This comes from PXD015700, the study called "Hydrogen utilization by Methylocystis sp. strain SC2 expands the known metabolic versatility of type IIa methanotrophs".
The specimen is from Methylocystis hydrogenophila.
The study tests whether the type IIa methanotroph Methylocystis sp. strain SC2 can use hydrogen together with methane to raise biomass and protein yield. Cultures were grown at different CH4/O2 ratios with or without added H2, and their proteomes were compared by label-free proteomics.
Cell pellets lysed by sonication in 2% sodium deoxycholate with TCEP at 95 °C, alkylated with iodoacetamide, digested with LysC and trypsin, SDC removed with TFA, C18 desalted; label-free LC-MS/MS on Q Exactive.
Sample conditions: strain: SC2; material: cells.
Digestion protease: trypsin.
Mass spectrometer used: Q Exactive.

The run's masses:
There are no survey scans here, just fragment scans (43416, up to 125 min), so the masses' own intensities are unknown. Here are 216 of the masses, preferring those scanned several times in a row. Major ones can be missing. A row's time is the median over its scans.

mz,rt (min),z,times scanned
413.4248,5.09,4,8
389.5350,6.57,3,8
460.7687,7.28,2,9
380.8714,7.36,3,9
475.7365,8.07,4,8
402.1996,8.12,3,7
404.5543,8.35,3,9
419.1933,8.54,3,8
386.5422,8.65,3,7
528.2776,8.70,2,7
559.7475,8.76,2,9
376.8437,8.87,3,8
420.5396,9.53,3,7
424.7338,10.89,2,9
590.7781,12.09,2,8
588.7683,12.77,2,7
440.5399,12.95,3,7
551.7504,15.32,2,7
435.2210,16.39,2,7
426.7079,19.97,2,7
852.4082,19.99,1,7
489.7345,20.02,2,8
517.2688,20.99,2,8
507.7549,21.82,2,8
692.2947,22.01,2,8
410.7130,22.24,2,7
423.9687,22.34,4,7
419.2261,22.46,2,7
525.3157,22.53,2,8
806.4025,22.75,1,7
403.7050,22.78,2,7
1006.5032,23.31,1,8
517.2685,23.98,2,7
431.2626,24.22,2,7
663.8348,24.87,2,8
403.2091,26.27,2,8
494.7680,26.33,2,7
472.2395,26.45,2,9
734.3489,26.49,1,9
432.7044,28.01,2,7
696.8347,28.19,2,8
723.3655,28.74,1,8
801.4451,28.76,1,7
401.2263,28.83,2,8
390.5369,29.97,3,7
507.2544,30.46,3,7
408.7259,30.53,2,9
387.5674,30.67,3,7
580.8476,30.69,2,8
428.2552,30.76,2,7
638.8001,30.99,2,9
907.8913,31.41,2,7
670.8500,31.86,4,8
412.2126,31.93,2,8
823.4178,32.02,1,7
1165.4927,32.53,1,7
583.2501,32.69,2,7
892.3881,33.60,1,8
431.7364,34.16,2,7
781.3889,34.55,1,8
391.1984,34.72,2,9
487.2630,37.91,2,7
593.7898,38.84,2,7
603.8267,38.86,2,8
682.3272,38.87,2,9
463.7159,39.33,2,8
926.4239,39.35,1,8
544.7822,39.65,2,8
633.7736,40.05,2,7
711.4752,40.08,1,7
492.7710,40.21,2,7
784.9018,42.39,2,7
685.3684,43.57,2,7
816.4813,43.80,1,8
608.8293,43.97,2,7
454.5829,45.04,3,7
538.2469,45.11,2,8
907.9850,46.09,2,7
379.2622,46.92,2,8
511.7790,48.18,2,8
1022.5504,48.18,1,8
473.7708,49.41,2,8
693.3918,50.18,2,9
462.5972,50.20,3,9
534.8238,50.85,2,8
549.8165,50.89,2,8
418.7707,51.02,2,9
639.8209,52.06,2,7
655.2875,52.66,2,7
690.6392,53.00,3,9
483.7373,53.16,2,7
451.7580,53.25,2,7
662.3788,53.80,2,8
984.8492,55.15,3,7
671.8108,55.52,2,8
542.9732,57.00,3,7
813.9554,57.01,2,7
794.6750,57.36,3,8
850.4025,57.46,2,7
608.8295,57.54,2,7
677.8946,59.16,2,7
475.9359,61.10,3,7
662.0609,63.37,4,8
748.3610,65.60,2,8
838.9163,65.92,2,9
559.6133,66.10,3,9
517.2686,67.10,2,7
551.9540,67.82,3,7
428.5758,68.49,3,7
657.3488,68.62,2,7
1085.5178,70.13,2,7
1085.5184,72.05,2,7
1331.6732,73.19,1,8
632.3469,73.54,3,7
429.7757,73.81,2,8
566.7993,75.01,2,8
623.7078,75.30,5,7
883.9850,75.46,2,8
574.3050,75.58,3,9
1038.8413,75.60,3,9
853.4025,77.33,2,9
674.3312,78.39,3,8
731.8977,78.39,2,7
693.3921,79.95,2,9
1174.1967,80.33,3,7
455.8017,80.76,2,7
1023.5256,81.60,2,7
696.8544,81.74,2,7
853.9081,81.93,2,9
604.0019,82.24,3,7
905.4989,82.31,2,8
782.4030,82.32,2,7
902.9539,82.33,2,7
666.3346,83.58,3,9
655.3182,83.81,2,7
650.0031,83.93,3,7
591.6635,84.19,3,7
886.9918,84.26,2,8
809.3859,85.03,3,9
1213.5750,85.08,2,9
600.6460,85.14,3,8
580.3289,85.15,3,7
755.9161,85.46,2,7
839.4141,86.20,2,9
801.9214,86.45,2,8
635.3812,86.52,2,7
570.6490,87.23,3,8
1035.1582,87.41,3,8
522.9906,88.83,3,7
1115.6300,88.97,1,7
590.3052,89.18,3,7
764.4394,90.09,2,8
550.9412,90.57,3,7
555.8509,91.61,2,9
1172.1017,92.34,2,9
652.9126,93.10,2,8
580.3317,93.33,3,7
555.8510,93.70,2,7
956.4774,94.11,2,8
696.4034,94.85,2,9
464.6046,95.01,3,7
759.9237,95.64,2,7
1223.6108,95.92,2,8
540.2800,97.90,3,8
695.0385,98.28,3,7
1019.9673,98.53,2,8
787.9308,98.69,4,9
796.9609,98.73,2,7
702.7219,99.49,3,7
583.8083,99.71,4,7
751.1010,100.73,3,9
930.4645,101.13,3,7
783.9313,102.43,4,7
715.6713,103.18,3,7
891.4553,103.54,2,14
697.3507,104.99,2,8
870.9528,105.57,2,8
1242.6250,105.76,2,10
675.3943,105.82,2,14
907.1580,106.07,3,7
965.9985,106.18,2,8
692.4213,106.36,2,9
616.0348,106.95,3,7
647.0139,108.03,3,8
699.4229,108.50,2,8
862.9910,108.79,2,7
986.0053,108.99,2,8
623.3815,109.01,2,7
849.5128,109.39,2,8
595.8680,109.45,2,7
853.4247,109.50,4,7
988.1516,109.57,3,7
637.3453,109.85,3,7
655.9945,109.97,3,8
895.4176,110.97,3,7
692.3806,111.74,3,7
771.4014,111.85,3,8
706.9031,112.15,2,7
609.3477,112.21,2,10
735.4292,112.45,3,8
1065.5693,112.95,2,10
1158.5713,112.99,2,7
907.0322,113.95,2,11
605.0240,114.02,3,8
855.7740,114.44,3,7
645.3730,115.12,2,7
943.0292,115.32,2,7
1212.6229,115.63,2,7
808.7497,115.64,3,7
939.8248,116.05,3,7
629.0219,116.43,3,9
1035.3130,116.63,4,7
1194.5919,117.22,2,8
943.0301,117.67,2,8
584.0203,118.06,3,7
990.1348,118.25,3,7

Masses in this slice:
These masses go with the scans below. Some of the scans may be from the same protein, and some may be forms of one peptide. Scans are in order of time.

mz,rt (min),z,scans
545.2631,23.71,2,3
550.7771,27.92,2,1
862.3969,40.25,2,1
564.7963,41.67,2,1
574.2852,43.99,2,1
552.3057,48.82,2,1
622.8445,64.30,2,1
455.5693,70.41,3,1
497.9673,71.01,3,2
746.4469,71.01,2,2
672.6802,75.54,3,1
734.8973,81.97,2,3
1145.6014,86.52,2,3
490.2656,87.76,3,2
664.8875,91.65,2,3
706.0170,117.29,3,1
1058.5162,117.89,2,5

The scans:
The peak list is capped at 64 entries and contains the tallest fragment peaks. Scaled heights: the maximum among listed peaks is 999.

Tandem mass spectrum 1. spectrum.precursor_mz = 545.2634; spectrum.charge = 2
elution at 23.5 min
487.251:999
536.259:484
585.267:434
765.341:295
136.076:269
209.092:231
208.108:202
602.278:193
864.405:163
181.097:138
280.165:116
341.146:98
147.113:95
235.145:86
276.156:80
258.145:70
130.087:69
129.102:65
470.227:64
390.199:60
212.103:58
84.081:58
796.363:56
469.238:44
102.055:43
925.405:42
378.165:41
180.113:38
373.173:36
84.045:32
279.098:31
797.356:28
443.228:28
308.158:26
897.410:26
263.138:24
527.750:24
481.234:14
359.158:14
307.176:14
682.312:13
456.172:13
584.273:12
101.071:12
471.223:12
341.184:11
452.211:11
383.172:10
Best hit: QPVYDPNEK - almost certain, 99%
From: PRC-barrel domain containing protein (EHO51_06330, A0A3G8M368, Methylocystis rosea)
Annotated peaks:
- 487.251: y4
- 536.259: precursor-H2O++
- 585.267: b5-H2O
- 765.341: y6
- 136.076: Y immonium
- 209.092: b2-NH3
- 208.108: b2-H2O
- 602.278: y5
- 864.405: y7
- 341.146: internal PNE
- 147.113: y1
- 235.145: internal VY-CO
- 276.156: y2
- 258.145: y2-H2O
- 130.087: y1-NH3
- 129.102: y1-H2O
- 470.227: y4-NH3
- 390.199: y3
- 212.103: internal PN
- 84.081: K-NH3 immonium
- 796.363: b7-H2O
- 469.238: y4-H2O
- 102.055: E immonium
- 925.405: b8-H2O
- 378.165: internal VYD
- 373.173: y3-NH3
- 84.045: E-H2O immonium
- 279.098: internal YD
- 308.158: b3-NH3
- 263.138: internal VY
- 481.234: y8++
- 307.176: b3-H2O
- 682.312: b6-H2O
- 456.172: internal DPNE
- 584.273: y5-H2O
- 101.071: a1
- 471.223: b4-NH3
- 383.172: y6++

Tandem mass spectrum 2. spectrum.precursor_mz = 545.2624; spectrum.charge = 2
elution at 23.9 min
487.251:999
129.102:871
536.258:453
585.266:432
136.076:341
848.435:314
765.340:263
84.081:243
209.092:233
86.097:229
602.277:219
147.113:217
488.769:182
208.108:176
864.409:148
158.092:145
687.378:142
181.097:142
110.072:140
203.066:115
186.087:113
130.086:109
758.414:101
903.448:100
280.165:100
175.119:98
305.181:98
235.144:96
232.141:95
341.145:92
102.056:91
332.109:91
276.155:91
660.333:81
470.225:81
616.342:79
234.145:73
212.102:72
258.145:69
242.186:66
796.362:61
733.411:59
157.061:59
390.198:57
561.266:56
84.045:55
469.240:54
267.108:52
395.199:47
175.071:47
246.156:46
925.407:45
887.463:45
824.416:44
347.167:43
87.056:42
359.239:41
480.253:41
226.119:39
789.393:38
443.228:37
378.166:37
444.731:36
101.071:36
The same precursor as scan 1 and at about the same time. Shared peaks include scan 1's y1, y2, y3, y4, y5, y6 and y7.
Best hit: QPVYDPNEK - almost certain, 99%
From: PRC-barrel domain containing protein (EHO51_06330, A0A3G8M368, Methylocystis rosea)
Annotated peaks:
- 487.251: y4
- 129.102: y1-H2O
- 536.258: precursor-H2O++
- 585.266: b5-H2O
- 136.076: Y immonium
- 765.340: y6
- 84.081: K-NH3 immonium
- 209.092: b2-NH3
- 602.277: y5
- 147.113: y1
- 208.108: b2-H2O
- 864.409: y7
- 130.086: y1-NH3
- 341.145: internal PNE
- 102.056: E immonium
- 276.155: y2
- 470.225: y4-NH3
- 212.102: internal PN
- 258.145: y2-H2O
- 796.362: b7-H2O
- 390.198: y3
- 84.045: E-H2O immonium
- 469.240: y4-H2O
- 925.407: b8-H2O
- 87.056: N immonium
- 226.119: b2
- 378.166: internal VYD
- 101.071: a1

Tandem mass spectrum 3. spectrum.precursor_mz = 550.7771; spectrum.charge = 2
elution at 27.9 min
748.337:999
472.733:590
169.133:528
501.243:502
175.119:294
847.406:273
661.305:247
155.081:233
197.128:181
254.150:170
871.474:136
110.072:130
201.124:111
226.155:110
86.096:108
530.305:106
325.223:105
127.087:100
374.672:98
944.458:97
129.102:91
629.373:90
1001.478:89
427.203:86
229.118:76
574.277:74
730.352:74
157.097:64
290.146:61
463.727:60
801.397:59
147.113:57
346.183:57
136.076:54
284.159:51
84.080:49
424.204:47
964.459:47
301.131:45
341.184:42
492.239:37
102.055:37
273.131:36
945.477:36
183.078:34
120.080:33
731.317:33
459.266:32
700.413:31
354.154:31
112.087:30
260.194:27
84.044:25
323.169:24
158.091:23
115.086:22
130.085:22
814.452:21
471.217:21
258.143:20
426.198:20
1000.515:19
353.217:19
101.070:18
Best hit: VGPVSSFHDR - almost certain, 99%
From: triacylglycerol lipase (EHO51_06670, A0A3G8M387, Methylocystis rosea)
Annotated peaks:
- 748.337: y6
- 472.733: y8++
- 169.133: internal PV-CO
- 501.243: y9++
- 175.119: y1
- 847.406: y7
- 661.305: y5
- 155.081: internal GP
- 197.128: internal PV
- 254.150: b3
- 110.072: H immonium
- 226.155: a3
- 325.223: a4
- 127.087: internal GP-CO
- 374.672: y6++
- 944.458: y8
- 129.102: a2
- 1001.478: y9
- 427.203: y3
- 574.277: y4
- 157.097: b2
- 290.146: y2
- 463.727: b9++
- 284.159: internal PVS
- 424.204: y7++
- 341.184: internal GPVS
- 492.239: y9-H2O++
- 120.080: F immonium
- 731.317: y6-NH3
- 112.087: R-NH3 immonium
- 158.091: y1-NH3
- 353.217: b4

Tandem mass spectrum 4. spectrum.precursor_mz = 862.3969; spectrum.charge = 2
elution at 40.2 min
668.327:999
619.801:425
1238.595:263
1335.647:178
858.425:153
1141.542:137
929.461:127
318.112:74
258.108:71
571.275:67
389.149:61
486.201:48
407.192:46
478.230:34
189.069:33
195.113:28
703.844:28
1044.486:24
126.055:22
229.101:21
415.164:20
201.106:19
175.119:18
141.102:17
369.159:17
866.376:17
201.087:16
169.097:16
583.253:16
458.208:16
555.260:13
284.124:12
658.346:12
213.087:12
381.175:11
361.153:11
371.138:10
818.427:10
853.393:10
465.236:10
Best hit: MGEAPPPDAPGC[+57.0215]AGAVAR - almost certain, 99%
From: Lipoprotein (F7D13_08640, A0ABX6EHP7, Methylocystis rosea)
Annotated peaks:
- 668.327: y14++
- 619.801: y13++
- 1238.595: y13
- 1335.647: y14
- 858.425: y9
- 1141.542: y12
- 929.461: y10
- 318.112: b3
- 258.108: internal GEA
- 571.275: y12++
- 389.149: b4
- 486.201: b5
- 407.192: internal PPPD
- 478.230: internal PPPDA
- 189.069: b2
- 195.113: internal PP
- 703.844: y15++
- 1044.486: y11
- 175.119: y1
- 141.102: internal AP-CO
- 866.376: b9
- 201.087: internal EA
- 169.097: internal AP
- 583.253: b6
- 458.208: a5
- 555.260: a6
- 284.124: internal PDA
- 213.087: internal PD
- 381.175: internal PPDA
- 361.153: a4
- 371.138: b4-H2O
- 853.393: precursor-H2O++
- 465.236: y10++

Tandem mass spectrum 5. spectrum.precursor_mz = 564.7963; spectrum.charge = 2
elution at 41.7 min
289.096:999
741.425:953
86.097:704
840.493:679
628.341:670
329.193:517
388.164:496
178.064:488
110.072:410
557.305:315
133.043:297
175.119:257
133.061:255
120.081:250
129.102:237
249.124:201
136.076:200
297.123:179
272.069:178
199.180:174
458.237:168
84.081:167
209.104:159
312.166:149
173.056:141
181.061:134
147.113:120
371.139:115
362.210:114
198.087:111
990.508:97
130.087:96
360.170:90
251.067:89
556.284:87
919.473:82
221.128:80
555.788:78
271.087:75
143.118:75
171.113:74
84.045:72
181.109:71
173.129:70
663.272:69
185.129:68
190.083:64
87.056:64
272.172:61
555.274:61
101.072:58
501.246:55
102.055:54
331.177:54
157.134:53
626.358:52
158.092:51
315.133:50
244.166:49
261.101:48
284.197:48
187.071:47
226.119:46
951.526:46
Best hit: C[+57.0215]QVLAVEPGR - almost certain, 99%
From: SRPBCC domain-containing protein (F7D13_07960, A0ABX6EHC7, Methylocystis rosea)
Annotated peaks:
- 289.096: b2
- 741.425: y7
- 86.097: L/I immonium
- 840.493: y8
- 628.341: y6
- 329.193: y3
- 388.164: b3
- 557.305: y5
- 133.043: a1
- 175.119: y1
- 272.069: b2-NH3
- 458.237: y4
- 312.166: y3-NH3
- 371.139: b3-NH3
- 362.210: y7-H2O++
- 360.170: a3
- 556.284: precursor-NH3++
- 555.788: precursor-H2O++
- 271.087: b2-H2O
- 143.118: internal AV-CO
- 171.113: internal AV
- 84.045: E-H2O immonium
- 185.129: internal LA
- 101.072: Q immonium
- 501.246: b4
- 102.055: E immonium
- 157.134: internal LA-CO
- 158.092: y1-NH3
- 261.101: a2
- 284.197: internal VLA
- 951.526: y9-NH3

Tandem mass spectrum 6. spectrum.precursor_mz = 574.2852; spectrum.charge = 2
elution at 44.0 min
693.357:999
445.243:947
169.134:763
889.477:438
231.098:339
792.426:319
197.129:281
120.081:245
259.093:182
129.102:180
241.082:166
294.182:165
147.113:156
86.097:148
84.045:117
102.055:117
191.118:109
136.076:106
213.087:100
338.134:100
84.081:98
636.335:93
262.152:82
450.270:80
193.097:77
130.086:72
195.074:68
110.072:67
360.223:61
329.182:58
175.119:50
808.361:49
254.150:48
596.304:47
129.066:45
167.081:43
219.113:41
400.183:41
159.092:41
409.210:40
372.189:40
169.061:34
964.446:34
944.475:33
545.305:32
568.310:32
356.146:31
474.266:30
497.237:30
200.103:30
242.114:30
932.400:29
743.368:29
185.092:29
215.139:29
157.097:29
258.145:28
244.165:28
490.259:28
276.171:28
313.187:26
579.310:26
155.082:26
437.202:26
Best hit: EEPVGGEGVFK - almost certain, 99%
From: triacylglycerol lipase (EHO51_06670, A0A3G8M387, Methylocystis rosea)
Annotated peaks:
- 693.357: y7
- 445.243: y9++
- 169.134: internal PV-CO
- 889.477: y9
- 231.098: a2
- 792.426: y8
- 197.129: internal PV
- 120.081: F immonium
- 259.093: b2
- 129.102: y1-H2O
- 241.082: b2-H2O
- 294.182: y2
- 147.113: y1
- 84.045: E-H2O immonium
- 102.055: a1
- 338.134: b3-H2O
- 84.081: K-NH3 immonium
- 636.335: y6
- 450.270: y4
- 130.086: y1-NH3
- 254.150: internal PVG
- 356.146: b3
- 497.237: internal PVGGEG
- 157.097: internal VG
- 276.171: y2-H2O
- 579.310: y5
- 437.202: b4-H2O

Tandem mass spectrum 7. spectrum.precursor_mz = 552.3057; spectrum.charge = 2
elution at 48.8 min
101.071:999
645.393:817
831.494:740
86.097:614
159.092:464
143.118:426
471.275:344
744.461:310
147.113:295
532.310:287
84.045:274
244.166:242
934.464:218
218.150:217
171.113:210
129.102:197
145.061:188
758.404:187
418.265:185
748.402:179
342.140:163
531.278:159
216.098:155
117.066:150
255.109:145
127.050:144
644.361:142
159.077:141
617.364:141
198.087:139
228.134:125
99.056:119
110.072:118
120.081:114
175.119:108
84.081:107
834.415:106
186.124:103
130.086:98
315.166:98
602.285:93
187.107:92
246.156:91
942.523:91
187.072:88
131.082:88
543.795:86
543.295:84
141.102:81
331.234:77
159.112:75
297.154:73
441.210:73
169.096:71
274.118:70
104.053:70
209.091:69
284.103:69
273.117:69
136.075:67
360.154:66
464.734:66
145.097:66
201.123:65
Best hit: GSQSVLNSLAK - almost certain, 99%
From: SRPBCC domain-containing protein (F7D13_07960, A0ABX6EHC7, Methylocystis rosea)
Annotated peaks:
- 101.071: Q immonium
- 645.393: y6
- 831.494: y8
- 86.097: L/I immonium
- 471.275: y9-H2O++
- 744.461: y7
- 147.113: y1
- 532.310: y5
- 84.045: Q-NH3 immonium
- 218.150: y2
- 129.102: y1-H2O
- 145.061: b2
- 418.265: y4
- 342.140: b4-H2O
- 216.098: internal SQ
- 117.066: a2
- 255.109: b3-H2O
- 127.050: b2-H2O
- 198.087: internal SQ-H2O
- 228.134: internal LN
- 84.081: K-NH3 immonium
- 130.086: y1-NH3
- 315.166: internal QSV
- 187.107: internal SV
- 942.523: y9-NH3
- 543.795: precursor-NH3++
- 543.295: precursor-H2O++
- 331.234: y3
- 159.112: internal SV-CO
- 297.154: internal QSV-H2O
- 441.210: b5-H2O
- 169.096: internal SV-H2O
- 273.117: b3
- 360.154: b4
- 201.123: y2-NH3

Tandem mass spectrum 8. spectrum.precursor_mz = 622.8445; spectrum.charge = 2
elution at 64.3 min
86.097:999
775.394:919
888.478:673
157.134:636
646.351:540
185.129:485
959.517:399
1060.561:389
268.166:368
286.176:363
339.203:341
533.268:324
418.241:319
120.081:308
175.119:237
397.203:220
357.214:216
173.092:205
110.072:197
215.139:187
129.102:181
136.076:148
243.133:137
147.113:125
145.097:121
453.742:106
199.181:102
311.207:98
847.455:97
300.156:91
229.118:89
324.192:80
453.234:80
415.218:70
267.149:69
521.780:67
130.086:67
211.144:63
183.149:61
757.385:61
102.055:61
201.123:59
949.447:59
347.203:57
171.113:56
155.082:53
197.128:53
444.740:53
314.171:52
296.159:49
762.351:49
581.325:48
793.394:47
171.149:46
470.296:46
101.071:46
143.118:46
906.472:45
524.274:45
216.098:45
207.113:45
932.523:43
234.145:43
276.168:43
Best hit: ALTALEIDAATR - almost certain, 99%
From: DNA mismatch repair protein MutS (mutS, A0ABX6ELK4, Methylocystis rosea)
Annotated peaks:
- 86.097: L/I immonium
- 775.394: y7
- 888.478: y8
- 157.134: a2
- 646.351: y6
- 185.129: b2
- 959.517: y9
- 1060.561: y10
- 268.166: b3-H2O
- 286.176: b3
- 339.203: b4-H2O
- 533.268: y5
- 418.241: y4
- 175.119: y1
- 357.214: b4
- 173.092: internal TA
- 215.139: internal LT
- 243.133: internal LE
- 145.097: internal TA-CO
- 300.156: internal IDA
- 229.118: internal ID
- 415.218: internal TALE
- 521.780: y10-H2O++
- 757.385: y7-H2O
- 102.055: E immonium
- 201.123: internal ID-CO
- 347.203: y3
- 155.082: internal TA-H2O
- 197.128: internal LT-H2O
- 444.740: y8++
- 314.171: internal ALE
- 296.159: internal ALE-H2O
- 581.325: b6-H2O
- 470.296: b5
- 276.168: y2

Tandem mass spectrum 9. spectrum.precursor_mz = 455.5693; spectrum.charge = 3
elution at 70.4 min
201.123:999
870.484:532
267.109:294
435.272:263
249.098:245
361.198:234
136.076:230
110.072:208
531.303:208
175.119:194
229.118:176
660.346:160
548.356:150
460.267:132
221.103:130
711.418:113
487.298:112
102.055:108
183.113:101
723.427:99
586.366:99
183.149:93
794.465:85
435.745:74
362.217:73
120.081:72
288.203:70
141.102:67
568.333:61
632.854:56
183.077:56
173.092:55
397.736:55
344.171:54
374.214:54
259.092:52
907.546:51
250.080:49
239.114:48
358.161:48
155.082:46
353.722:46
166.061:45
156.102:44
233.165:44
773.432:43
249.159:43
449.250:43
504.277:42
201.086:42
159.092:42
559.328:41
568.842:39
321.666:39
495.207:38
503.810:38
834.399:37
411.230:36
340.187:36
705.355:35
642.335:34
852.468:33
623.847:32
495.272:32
Best hit: DLEHPIEAVWR - almost certain, 99%
From: SRPBCC domain-containing protein (F7D13_07960, A0ABX6EHC7, Methylocystis rosea)
Annotated peaks:
- 201.123: a2
- 870.484: y7
- 267.109: internal EH
- 249.098: internal EH-H2O
- 361.198: y2
- 110.072: H immonium
- 531.303: y4
- 175.119: y1
- 229.118: b2
- 660.346: y5
- 460.267: y3
- 102.055: E immonium
- 435.745: y7++
- 183.077: internal EA-H2O
- 173.092: internal EA-CO
- 344.171: y2-NH3
- 239.114: internal EH-CO
- 358.161: b3
- 773.432: y6
- 504.277: y8++
- 201.086: internal EA
- 159.092: W immonium
- 834.399: b7
- 340.187: internal PIE
- 705.355: b6
- 642.335: y5-H2O
- 852.468: y7-H2O
- 495.272: y8-H2O++
Likely interfering peptide: VEEVLAHVLGAAR [z=3] - y4 374.214, y5 487.298, y6 586.366, y7 723.427, y8 794.465, y9 907.546

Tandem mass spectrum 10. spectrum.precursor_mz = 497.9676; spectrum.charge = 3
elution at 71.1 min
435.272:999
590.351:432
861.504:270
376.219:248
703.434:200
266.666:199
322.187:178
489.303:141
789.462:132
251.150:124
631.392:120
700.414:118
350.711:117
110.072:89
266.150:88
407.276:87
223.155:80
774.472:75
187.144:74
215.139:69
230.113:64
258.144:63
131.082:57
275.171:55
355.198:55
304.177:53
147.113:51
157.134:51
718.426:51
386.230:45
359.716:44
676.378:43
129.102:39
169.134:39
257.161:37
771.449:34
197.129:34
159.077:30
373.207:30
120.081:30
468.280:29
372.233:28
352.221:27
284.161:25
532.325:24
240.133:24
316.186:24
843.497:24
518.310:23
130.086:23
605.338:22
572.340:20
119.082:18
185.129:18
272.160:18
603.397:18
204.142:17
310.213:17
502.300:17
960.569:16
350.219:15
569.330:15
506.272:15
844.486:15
Best hit: HIAIPVSAITITQK - almost certain, 99%
From: PRC-barrel domain containing protein (EHO51_06330, A0A3G8M368, Methylocystis rosea)
Annotated peaks:
- 435.272: b4
- 590.351: y5
- 861.504: y8
- 376.219: y3
- 703.434: y6
- 266.666: b5++
- 322.187: b3
- 489.303: y4
- 789.462: b8
- 251.150: b2
- 631.392: b6
- 700.414: b7-H2O
- 350.711: b7-H2O++
- 110.072: H immonium
- 266.150: internal PVS-H2O
- 407.276: a4
- 223.155: a2
- 774.472: y7
- 187.144: internal IT-CO
- 215.139: internal IT
- 230.113: internal TQ
- 258.144: y2-NH3
- 131.082: internal SA-CO
- 275.171: y2
- 355.198: internal PVSA
- 304.177: b3-H2O
- 147.113: y1
- 157.134: internal IA-CO
- 718.426: b7
- 386.230: b8-H2O++
- 359.716: b7++
- 129.102: y1-H2O
- 169.134: internal PV-CO
- 257.161: y2-H2O
- 771.449: b8-H2O
- 197.129: internal PV
- 159.077: internal SA
- 373.207: internal SAIT
- 468.280: internal PVSAI
- 352.221: y6++
- 284.161: internal PVS
- 532.325: b5
- 316.186: internal TIT
- 843.497: y8-H2O
- 130.086: y1-NH3
- 572.340: y5-H2O
- 185.129: internal IA
- 272.160: internal SAI
- 603.397: a6
- 310.213: internal IPV
- 502.300: b10++
- 960.569: y9
- 569.330: internal PVSAIT
- 844.486: y8-NH3

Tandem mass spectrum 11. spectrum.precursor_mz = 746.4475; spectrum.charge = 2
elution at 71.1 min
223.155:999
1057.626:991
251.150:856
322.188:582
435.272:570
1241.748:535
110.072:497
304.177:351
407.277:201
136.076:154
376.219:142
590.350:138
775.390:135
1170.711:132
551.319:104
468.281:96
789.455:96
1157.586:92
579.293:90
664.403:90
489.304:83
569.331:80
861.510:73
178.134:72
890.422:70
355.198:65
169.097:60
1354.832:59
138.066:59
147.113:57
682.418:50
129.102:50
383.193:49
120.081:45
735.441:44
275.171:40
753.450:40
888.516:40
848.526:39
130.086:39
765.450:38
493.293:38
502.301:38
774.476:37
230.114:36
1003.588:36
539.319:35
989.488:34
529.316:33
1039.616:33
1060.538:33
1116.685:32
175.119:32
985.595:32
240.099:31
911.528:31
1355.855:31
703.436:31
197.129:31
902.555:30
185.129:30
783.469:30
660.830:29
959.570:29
The same neutral mass as scan 10, in a different charge state and at about the same time. Recurring here: that scan's y1, y2, y3, y4, y5, y6, y7 and y8.
Best hit: HIAIPVSAITITQK - almost certain, 99%
From: PRC-barrel domain containing protein (EHO51_06330, A0A3G8M368, Methylocystis rosea)
Annotated peaks:
- 223.155: a2
- 1057.626: y10
- 251.150: b2
- 322.188: b3
- 435.272: b4
- 1241.748: y12
- 110.072: H immonium
- 304.177: b3-H2O
- 407.277: a4
- 376.219: y3
- 590.350: y5
- 1170.711: y11
- 468.281: internal PVSAI
- 789.455: b8
- 489.304: y4
- 569.331: internal PVSAIT
- 861.510: y8
- 355.198: internal PVSA
- 1354.832: y13
- 147.113: y1
- 129.102: y1-H2O
- 275.171: y2
- 130.086: y1-NH3
- 493.293: b10-H2O++
- 502.301: b10++
- 774.476: y7
- 230.114: internal TQ
- 1003.588: b10
- 529.316: y10++
- 1039.616: y10-H2O
- 1116.685: b11
- 703.436: y6
- 197.129: internal PV
- 902.555: b9
- 185.129: internal IA
Likely interfering peptide: GIYPAVDPLDSTSR [z=2] - y1 175.119, y7 775.390, y8 890.422, y9 989.488, y11 1157.586

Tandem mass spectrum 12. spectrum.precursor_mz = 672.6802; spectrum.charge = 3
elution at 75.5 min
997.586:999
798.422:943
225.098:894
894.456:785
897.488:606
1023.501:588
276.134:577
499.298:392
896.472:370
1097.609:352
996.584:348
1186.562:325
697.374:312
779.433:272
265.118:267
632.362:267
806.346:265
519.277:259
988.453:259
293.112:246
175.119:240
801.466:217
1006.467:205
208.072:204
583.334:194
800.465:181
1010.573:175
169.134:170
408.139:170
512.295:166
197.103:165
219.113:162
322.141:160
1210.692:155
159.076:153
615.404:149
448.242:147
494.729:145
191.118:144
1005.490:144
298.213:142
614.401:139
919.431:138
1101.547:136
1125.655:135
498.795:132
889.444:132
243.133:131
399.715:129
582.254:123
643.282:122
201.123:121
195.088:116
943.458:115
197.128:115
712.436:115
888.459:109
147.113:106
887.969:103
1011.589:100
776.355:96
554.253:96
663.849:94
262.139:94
Best hit: SHPGTYYLSLVTNATHVR - almost certain, 99%
From: triacylglycerol lipase (EHO51_06670, A0A3G8M387, Methylocystis rosea)
Annotated peaks:
- 798.422: y7
- 225.098: b2
- 897.488: y8
- 896.472: y16++
- 1097.609: y10
- 697.374: y6
- 806.346: b7
- 988.453: b9-H2O
- 175.119: y1
- 1006.467: b9
- 583.334: y5
- 1010.573: y9
- 512.295: y4
- 197.103: a2
- 322.141: internal GTY
- 1210.692: y11
- 494.729: b9-H2O++
- 919.431: b8
- 1101.547: b10-H2O
- 399.715: y7++
- 582.254: internal PGTYY
- 643.282: b6

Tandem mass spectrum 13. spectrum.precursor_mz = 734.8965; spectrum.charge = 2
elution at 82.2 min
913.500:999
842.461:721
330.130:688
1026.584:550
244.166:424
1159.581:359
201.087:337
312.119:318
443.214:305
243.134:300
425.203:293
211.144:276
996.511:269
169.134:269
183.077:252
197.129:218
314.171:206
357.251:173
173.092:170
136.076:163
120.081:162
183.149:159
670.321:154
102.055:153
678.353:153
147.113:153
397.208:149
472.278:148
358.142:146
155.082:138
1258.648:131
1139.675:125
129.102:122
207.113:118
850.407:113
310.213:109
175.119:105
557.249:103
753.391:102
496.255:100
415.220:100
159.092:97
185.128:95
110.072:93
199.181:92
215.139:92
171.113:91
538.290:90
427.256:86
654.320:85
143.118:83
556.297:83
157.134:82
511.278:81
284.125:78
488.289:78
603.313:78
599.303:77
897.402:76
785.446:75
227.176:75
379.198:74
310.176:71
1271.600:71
Best hit: LPVYGSVVSAWYK - almost certain, 99%
From: PRC-barrel domain containing protein (EHO51_06330, A0A3G8M368, Methylocystis rosea)
Annotated peaks:
- 1159.581: y10
- 211.144: b2
- 996.511: y9
- 136.076: Y immonium
- 183.149: a2
- 678.353: y12++
- 147.113: y1
- 1258.648: y11
- 129.102: y1-H2O
- 310.213: b3
- 753.391: y6
- 496.255: y3
- 159.092: W immonium
- 654.320: y5
- 310.176: y2

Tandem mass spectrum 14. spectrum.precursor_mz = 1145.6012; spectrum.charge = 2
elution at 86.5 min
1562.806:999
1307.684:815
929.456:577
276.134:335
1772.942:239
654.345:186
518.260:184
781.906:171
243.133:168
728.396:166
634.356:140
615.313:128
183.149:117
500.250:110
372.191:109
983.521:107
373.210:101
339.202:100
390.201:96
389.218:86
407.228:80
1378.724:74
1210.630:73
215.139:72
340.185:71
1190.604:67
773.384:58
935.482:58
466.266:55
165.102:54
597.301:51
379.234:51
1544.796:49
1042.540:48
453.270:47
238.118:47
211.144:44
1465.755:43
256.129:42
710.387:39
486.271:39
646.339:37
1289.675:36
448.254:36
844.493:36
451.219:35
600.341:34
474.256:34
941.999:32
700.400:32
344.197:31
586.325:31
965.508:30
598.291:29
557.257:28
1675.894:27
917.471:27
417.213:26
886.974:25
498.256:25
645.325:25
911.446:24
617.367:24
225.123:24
Best hit: not identified

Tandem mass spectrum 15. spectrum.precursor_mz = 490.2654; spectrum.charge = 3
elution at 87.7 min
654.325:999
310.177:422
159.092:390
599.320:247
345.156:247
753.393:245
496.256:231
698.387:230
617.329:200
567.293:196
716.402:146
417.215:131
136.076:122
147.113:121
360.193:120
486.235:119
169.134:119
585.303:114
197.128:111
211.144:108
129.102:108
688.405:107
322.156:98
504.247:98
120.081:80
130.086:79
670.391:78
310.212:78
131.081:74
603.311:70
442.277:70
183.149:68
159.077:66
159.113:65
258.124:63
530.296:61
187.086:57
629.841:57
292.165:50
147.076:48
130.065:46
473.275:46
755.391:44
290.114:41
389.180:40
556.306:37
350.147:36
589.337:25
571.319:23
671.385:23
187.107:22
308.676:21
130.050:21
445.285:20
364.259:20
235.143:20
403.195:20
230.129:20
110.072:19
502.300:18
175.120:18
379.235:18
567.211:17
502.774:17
The same neutral mass as scan 13, at another charge, but 5 min later. Shared peaks include scan 13's b2, b3, y1, y2, y3, y5 and y6.
Best hit: LPVYGSVVSAWYK - almost certain, 99%
From: PRC-barrel domain containing protein (EHO51_06330, A0A3G8M368, Methylocystis rosea)
Annotated peaks:
- 654.325: y5
- 310.177: y2
- 159.092: W immonium
- 599.320: b6-H2O
- 345.156: internal SAW
- 753.393: y6
- 496.256: y3
- 698.387: b7-H2O
- 617.329: b6
- 567.293: y4
- 716.402: b7
- 417.215: internal PVYG
- 136.076: Y immonium
- 147.113: y1
- 360.193: internal PVY
- 169.134: internal PV-CO
- 197.128: internal PV
- 211.144: b2
- 129.102: y1-H2O
- 688.405: a7
- 322.156: internal WY-CO
- 504.247: internal PVYGS
- 130.086: y1-NH3
- 310.212: b3
- 131.081: internal SA-CO
- 603.311: internal PVYGSV
- 183.149: a2
- 159.077: internal SA
- 159.113: internal SV-CO
- 258.124: internal AW
- 530.296: b5
- 292.165: y2-H2O
- 147.076: y2-NH3++
- 473.275: b4
- 350.147: internal WY
- 589.337: a6
- 187.107: internal SV
- 445.285: a4
- 230.129: internal AW-CO
- 502.300: a5

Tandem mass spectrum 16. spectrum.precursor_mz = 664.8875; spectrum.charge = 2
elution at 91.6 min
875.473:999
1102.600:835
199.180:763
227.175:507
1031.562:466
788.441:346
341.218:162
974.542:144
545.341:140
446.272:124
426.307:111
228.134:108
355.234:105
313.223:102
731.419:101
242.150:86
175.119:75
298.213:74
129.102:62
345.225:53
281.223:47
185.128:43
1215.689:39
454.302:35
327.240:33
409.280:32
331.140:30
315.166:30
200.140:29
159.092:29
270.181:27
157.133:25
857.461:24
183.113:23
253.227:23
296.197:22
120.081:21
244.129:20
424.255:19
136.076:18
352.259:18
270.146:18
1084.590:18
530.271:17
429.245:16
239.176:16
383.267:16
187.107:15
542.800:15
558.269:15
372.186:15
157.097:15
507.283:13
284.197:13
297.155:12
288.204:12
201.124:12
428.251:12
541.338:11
Best hit: no peptide assigned

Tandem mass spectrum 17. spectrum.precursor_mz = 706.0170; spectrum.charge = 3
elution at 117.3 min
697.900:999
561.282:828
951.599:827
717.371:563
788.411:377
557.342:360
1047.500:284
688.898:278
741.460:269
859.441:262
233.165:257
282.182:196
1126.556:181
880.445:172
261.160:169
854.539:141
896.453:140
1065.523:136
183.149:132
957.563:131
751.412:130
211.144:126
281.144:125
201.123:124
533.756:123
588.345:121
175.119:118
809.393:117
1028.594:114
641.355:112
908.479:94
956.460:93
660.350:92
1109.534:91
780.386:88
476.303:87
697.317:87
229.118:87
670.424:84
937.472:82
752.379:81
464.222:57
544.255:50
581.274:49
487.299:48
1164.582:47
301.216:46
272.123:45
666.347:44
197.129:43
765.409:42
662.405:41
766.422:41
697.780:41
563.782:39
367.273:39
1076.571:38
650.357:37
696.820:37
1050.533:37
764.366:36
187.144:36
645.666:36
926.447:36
Best hit: FIAESFNFLGMAAGVPSAMR - almost certain, 99%
From: triacylglycerol lipase (EHO51_06670, A0A3G8M387, Methylocystis rosea)
Annotated peaks:
- 561.282: y5
- 717.371: y7
- 788.411: y8
- 1047.500: y11
- 859.441: y9
- 233.165: a2
- 1126.556: b10
- 261.160: b2
- 281.144: y5++
- 175.119: y1
- 956.460: b8
- 660.350: y6
- 1109.534: b10-NH3
- 544.255: y5-NH3

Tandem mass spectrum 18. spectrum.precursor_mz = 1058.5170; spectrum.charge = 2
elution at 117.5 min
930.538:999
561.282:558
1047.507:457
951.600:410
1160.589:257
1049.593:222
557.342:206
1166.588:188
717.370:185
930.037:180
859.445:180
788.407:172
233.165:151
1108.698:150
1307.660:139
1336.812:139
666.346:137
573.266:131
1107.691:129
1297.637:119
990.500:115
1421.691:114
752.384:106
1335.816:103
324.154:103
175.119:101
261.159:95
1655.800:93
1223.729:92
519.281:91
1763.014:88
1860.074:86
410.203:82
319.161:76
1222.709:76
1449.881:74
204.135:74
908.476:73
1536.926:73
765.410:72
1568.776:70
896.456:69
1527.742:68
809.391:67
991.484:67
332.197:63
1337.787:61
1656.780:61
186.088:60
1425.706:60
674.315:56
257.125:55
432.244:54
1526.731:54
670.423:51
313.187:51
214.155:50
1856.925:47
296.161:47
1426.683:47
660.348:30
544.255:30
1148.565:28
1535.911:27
The same neutral mass as scan 17, in a different charge state and at about the same time. Recurring here: that scan's b2, y1, y5, y6, y7, y8, y9 and y11.
Best hit: FIAESFNFLGMAAGVPSAMR - almost certain, 99%
From: triacylglycerol lipase (EHO51_06670, A0A3G8M387, Methylocystis rosea)
Annotated peaks:
- 561.282: y5
- 1047.507: y11
- 1160.589: y12
- 717.370: y7
- 859.445: y9
- 788.407: y8
- 233.165: a2
- 1307.660: y13
- 1421.691: y14
- 175.119: y1
- 261.159: b2
- 1655.800: y16
- 1568.776: y15
- 809.391: b7
- 332.197: b3
- 660.348: y6
- 544.255: y5-NH3
Likely interfering peptide: QLANYTQMGGGVMVFSLDGK [z=2] - y2 204.135, b3 313.187, y3 319.161, y4 432.244, y5 519.281, y6 666.346, y7 765.410, y8 896.456, y12 1166.588, y15 1526.731

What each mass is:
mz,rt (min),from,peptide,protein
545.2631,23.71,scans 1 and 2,QPVYDPNEK,PRC-barrel domain containing protein (A0A3G8M368)
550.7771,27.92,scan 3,VGPVSSFHDR,triacylglycerol lipase (A0A3G8M387)
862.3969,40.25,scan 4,MGEAPPPDAPGC[+57.0215]AGAVAR,Lipoprotein (A0ABX6EHP7)
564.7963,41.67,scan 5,C[+57.0215]QVLAVEPGR,SRPBCC domain-containing protein (A0ABX6EHC7)
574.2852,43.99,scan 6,EEPVGGEGVFK,triacylglycerol lipase (A0A3G8M387)
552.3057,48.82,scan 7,GSQSVLNSLAK,SRPBCC domain-containing protein (A0ABX6EHC7)
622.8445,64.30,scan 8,ALTALEIDAATR,mutS
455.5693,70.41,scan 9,DLEHPIEAVWR,SRPBCC domain-containing protein (A0ABX6EHC7)
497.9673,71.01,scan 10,HIAIPVSAITITQK,PRC-barrel domain containing protein (A0A3G8M368)
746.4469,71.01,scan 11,HIAIPVSAITITQK,PRC-barrel domain containing protein (A0A3G8M368)
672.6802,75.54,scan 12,SHPGTYYLSLVTNATHVR,triacylglycerol lipase (A0A3G8M387)
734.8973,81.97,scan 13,LPVYGSVVSAWYK,PRC-barrel domain containing protein (A0A3G8M368)
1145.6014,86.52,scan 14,unknown,-
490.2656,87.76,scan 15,LPVYGSVVSAWYK,PRC-barrel domain containing protein (A0A3G8M368)
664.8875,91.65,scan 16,unknown,-
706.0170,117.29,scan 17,FIAESFNFLGMAAGVPSAMR,triacylglycerol lipase (A0A3G8M387)
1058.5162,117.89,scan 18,FIAESFNFLGMAAGVPSAMR,triacylglycerol lipase (A0A3G8M387)

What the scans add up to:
- Scans 1, 2, 10, 11, 13 and 15: 3 peptides of PRC-barrel domain containing protein (EHO51_06330, A0A3G8M368, Methylocystis rosea). These scans cover residues 39-60 and 93-106 of its 139 residues.
- Scans 3, 6, 12, 17 and 18: 4 peptides of triacylglycerol lipase (EHO51_06670, A0A3G8M387, Methylocystis rosea). These scans cover residues 45-54, 168-187, 241-258 and 328-338 of its 396 residues.
- Scans 5, 7 and 9: 3 peptides of SRPBCC domain-containing protein (F7D13_07960, A0ABX6EHC7, Methylocystis rosea). These scans cover residues 15-25, 66-75 and 136-146 of its 156 residues.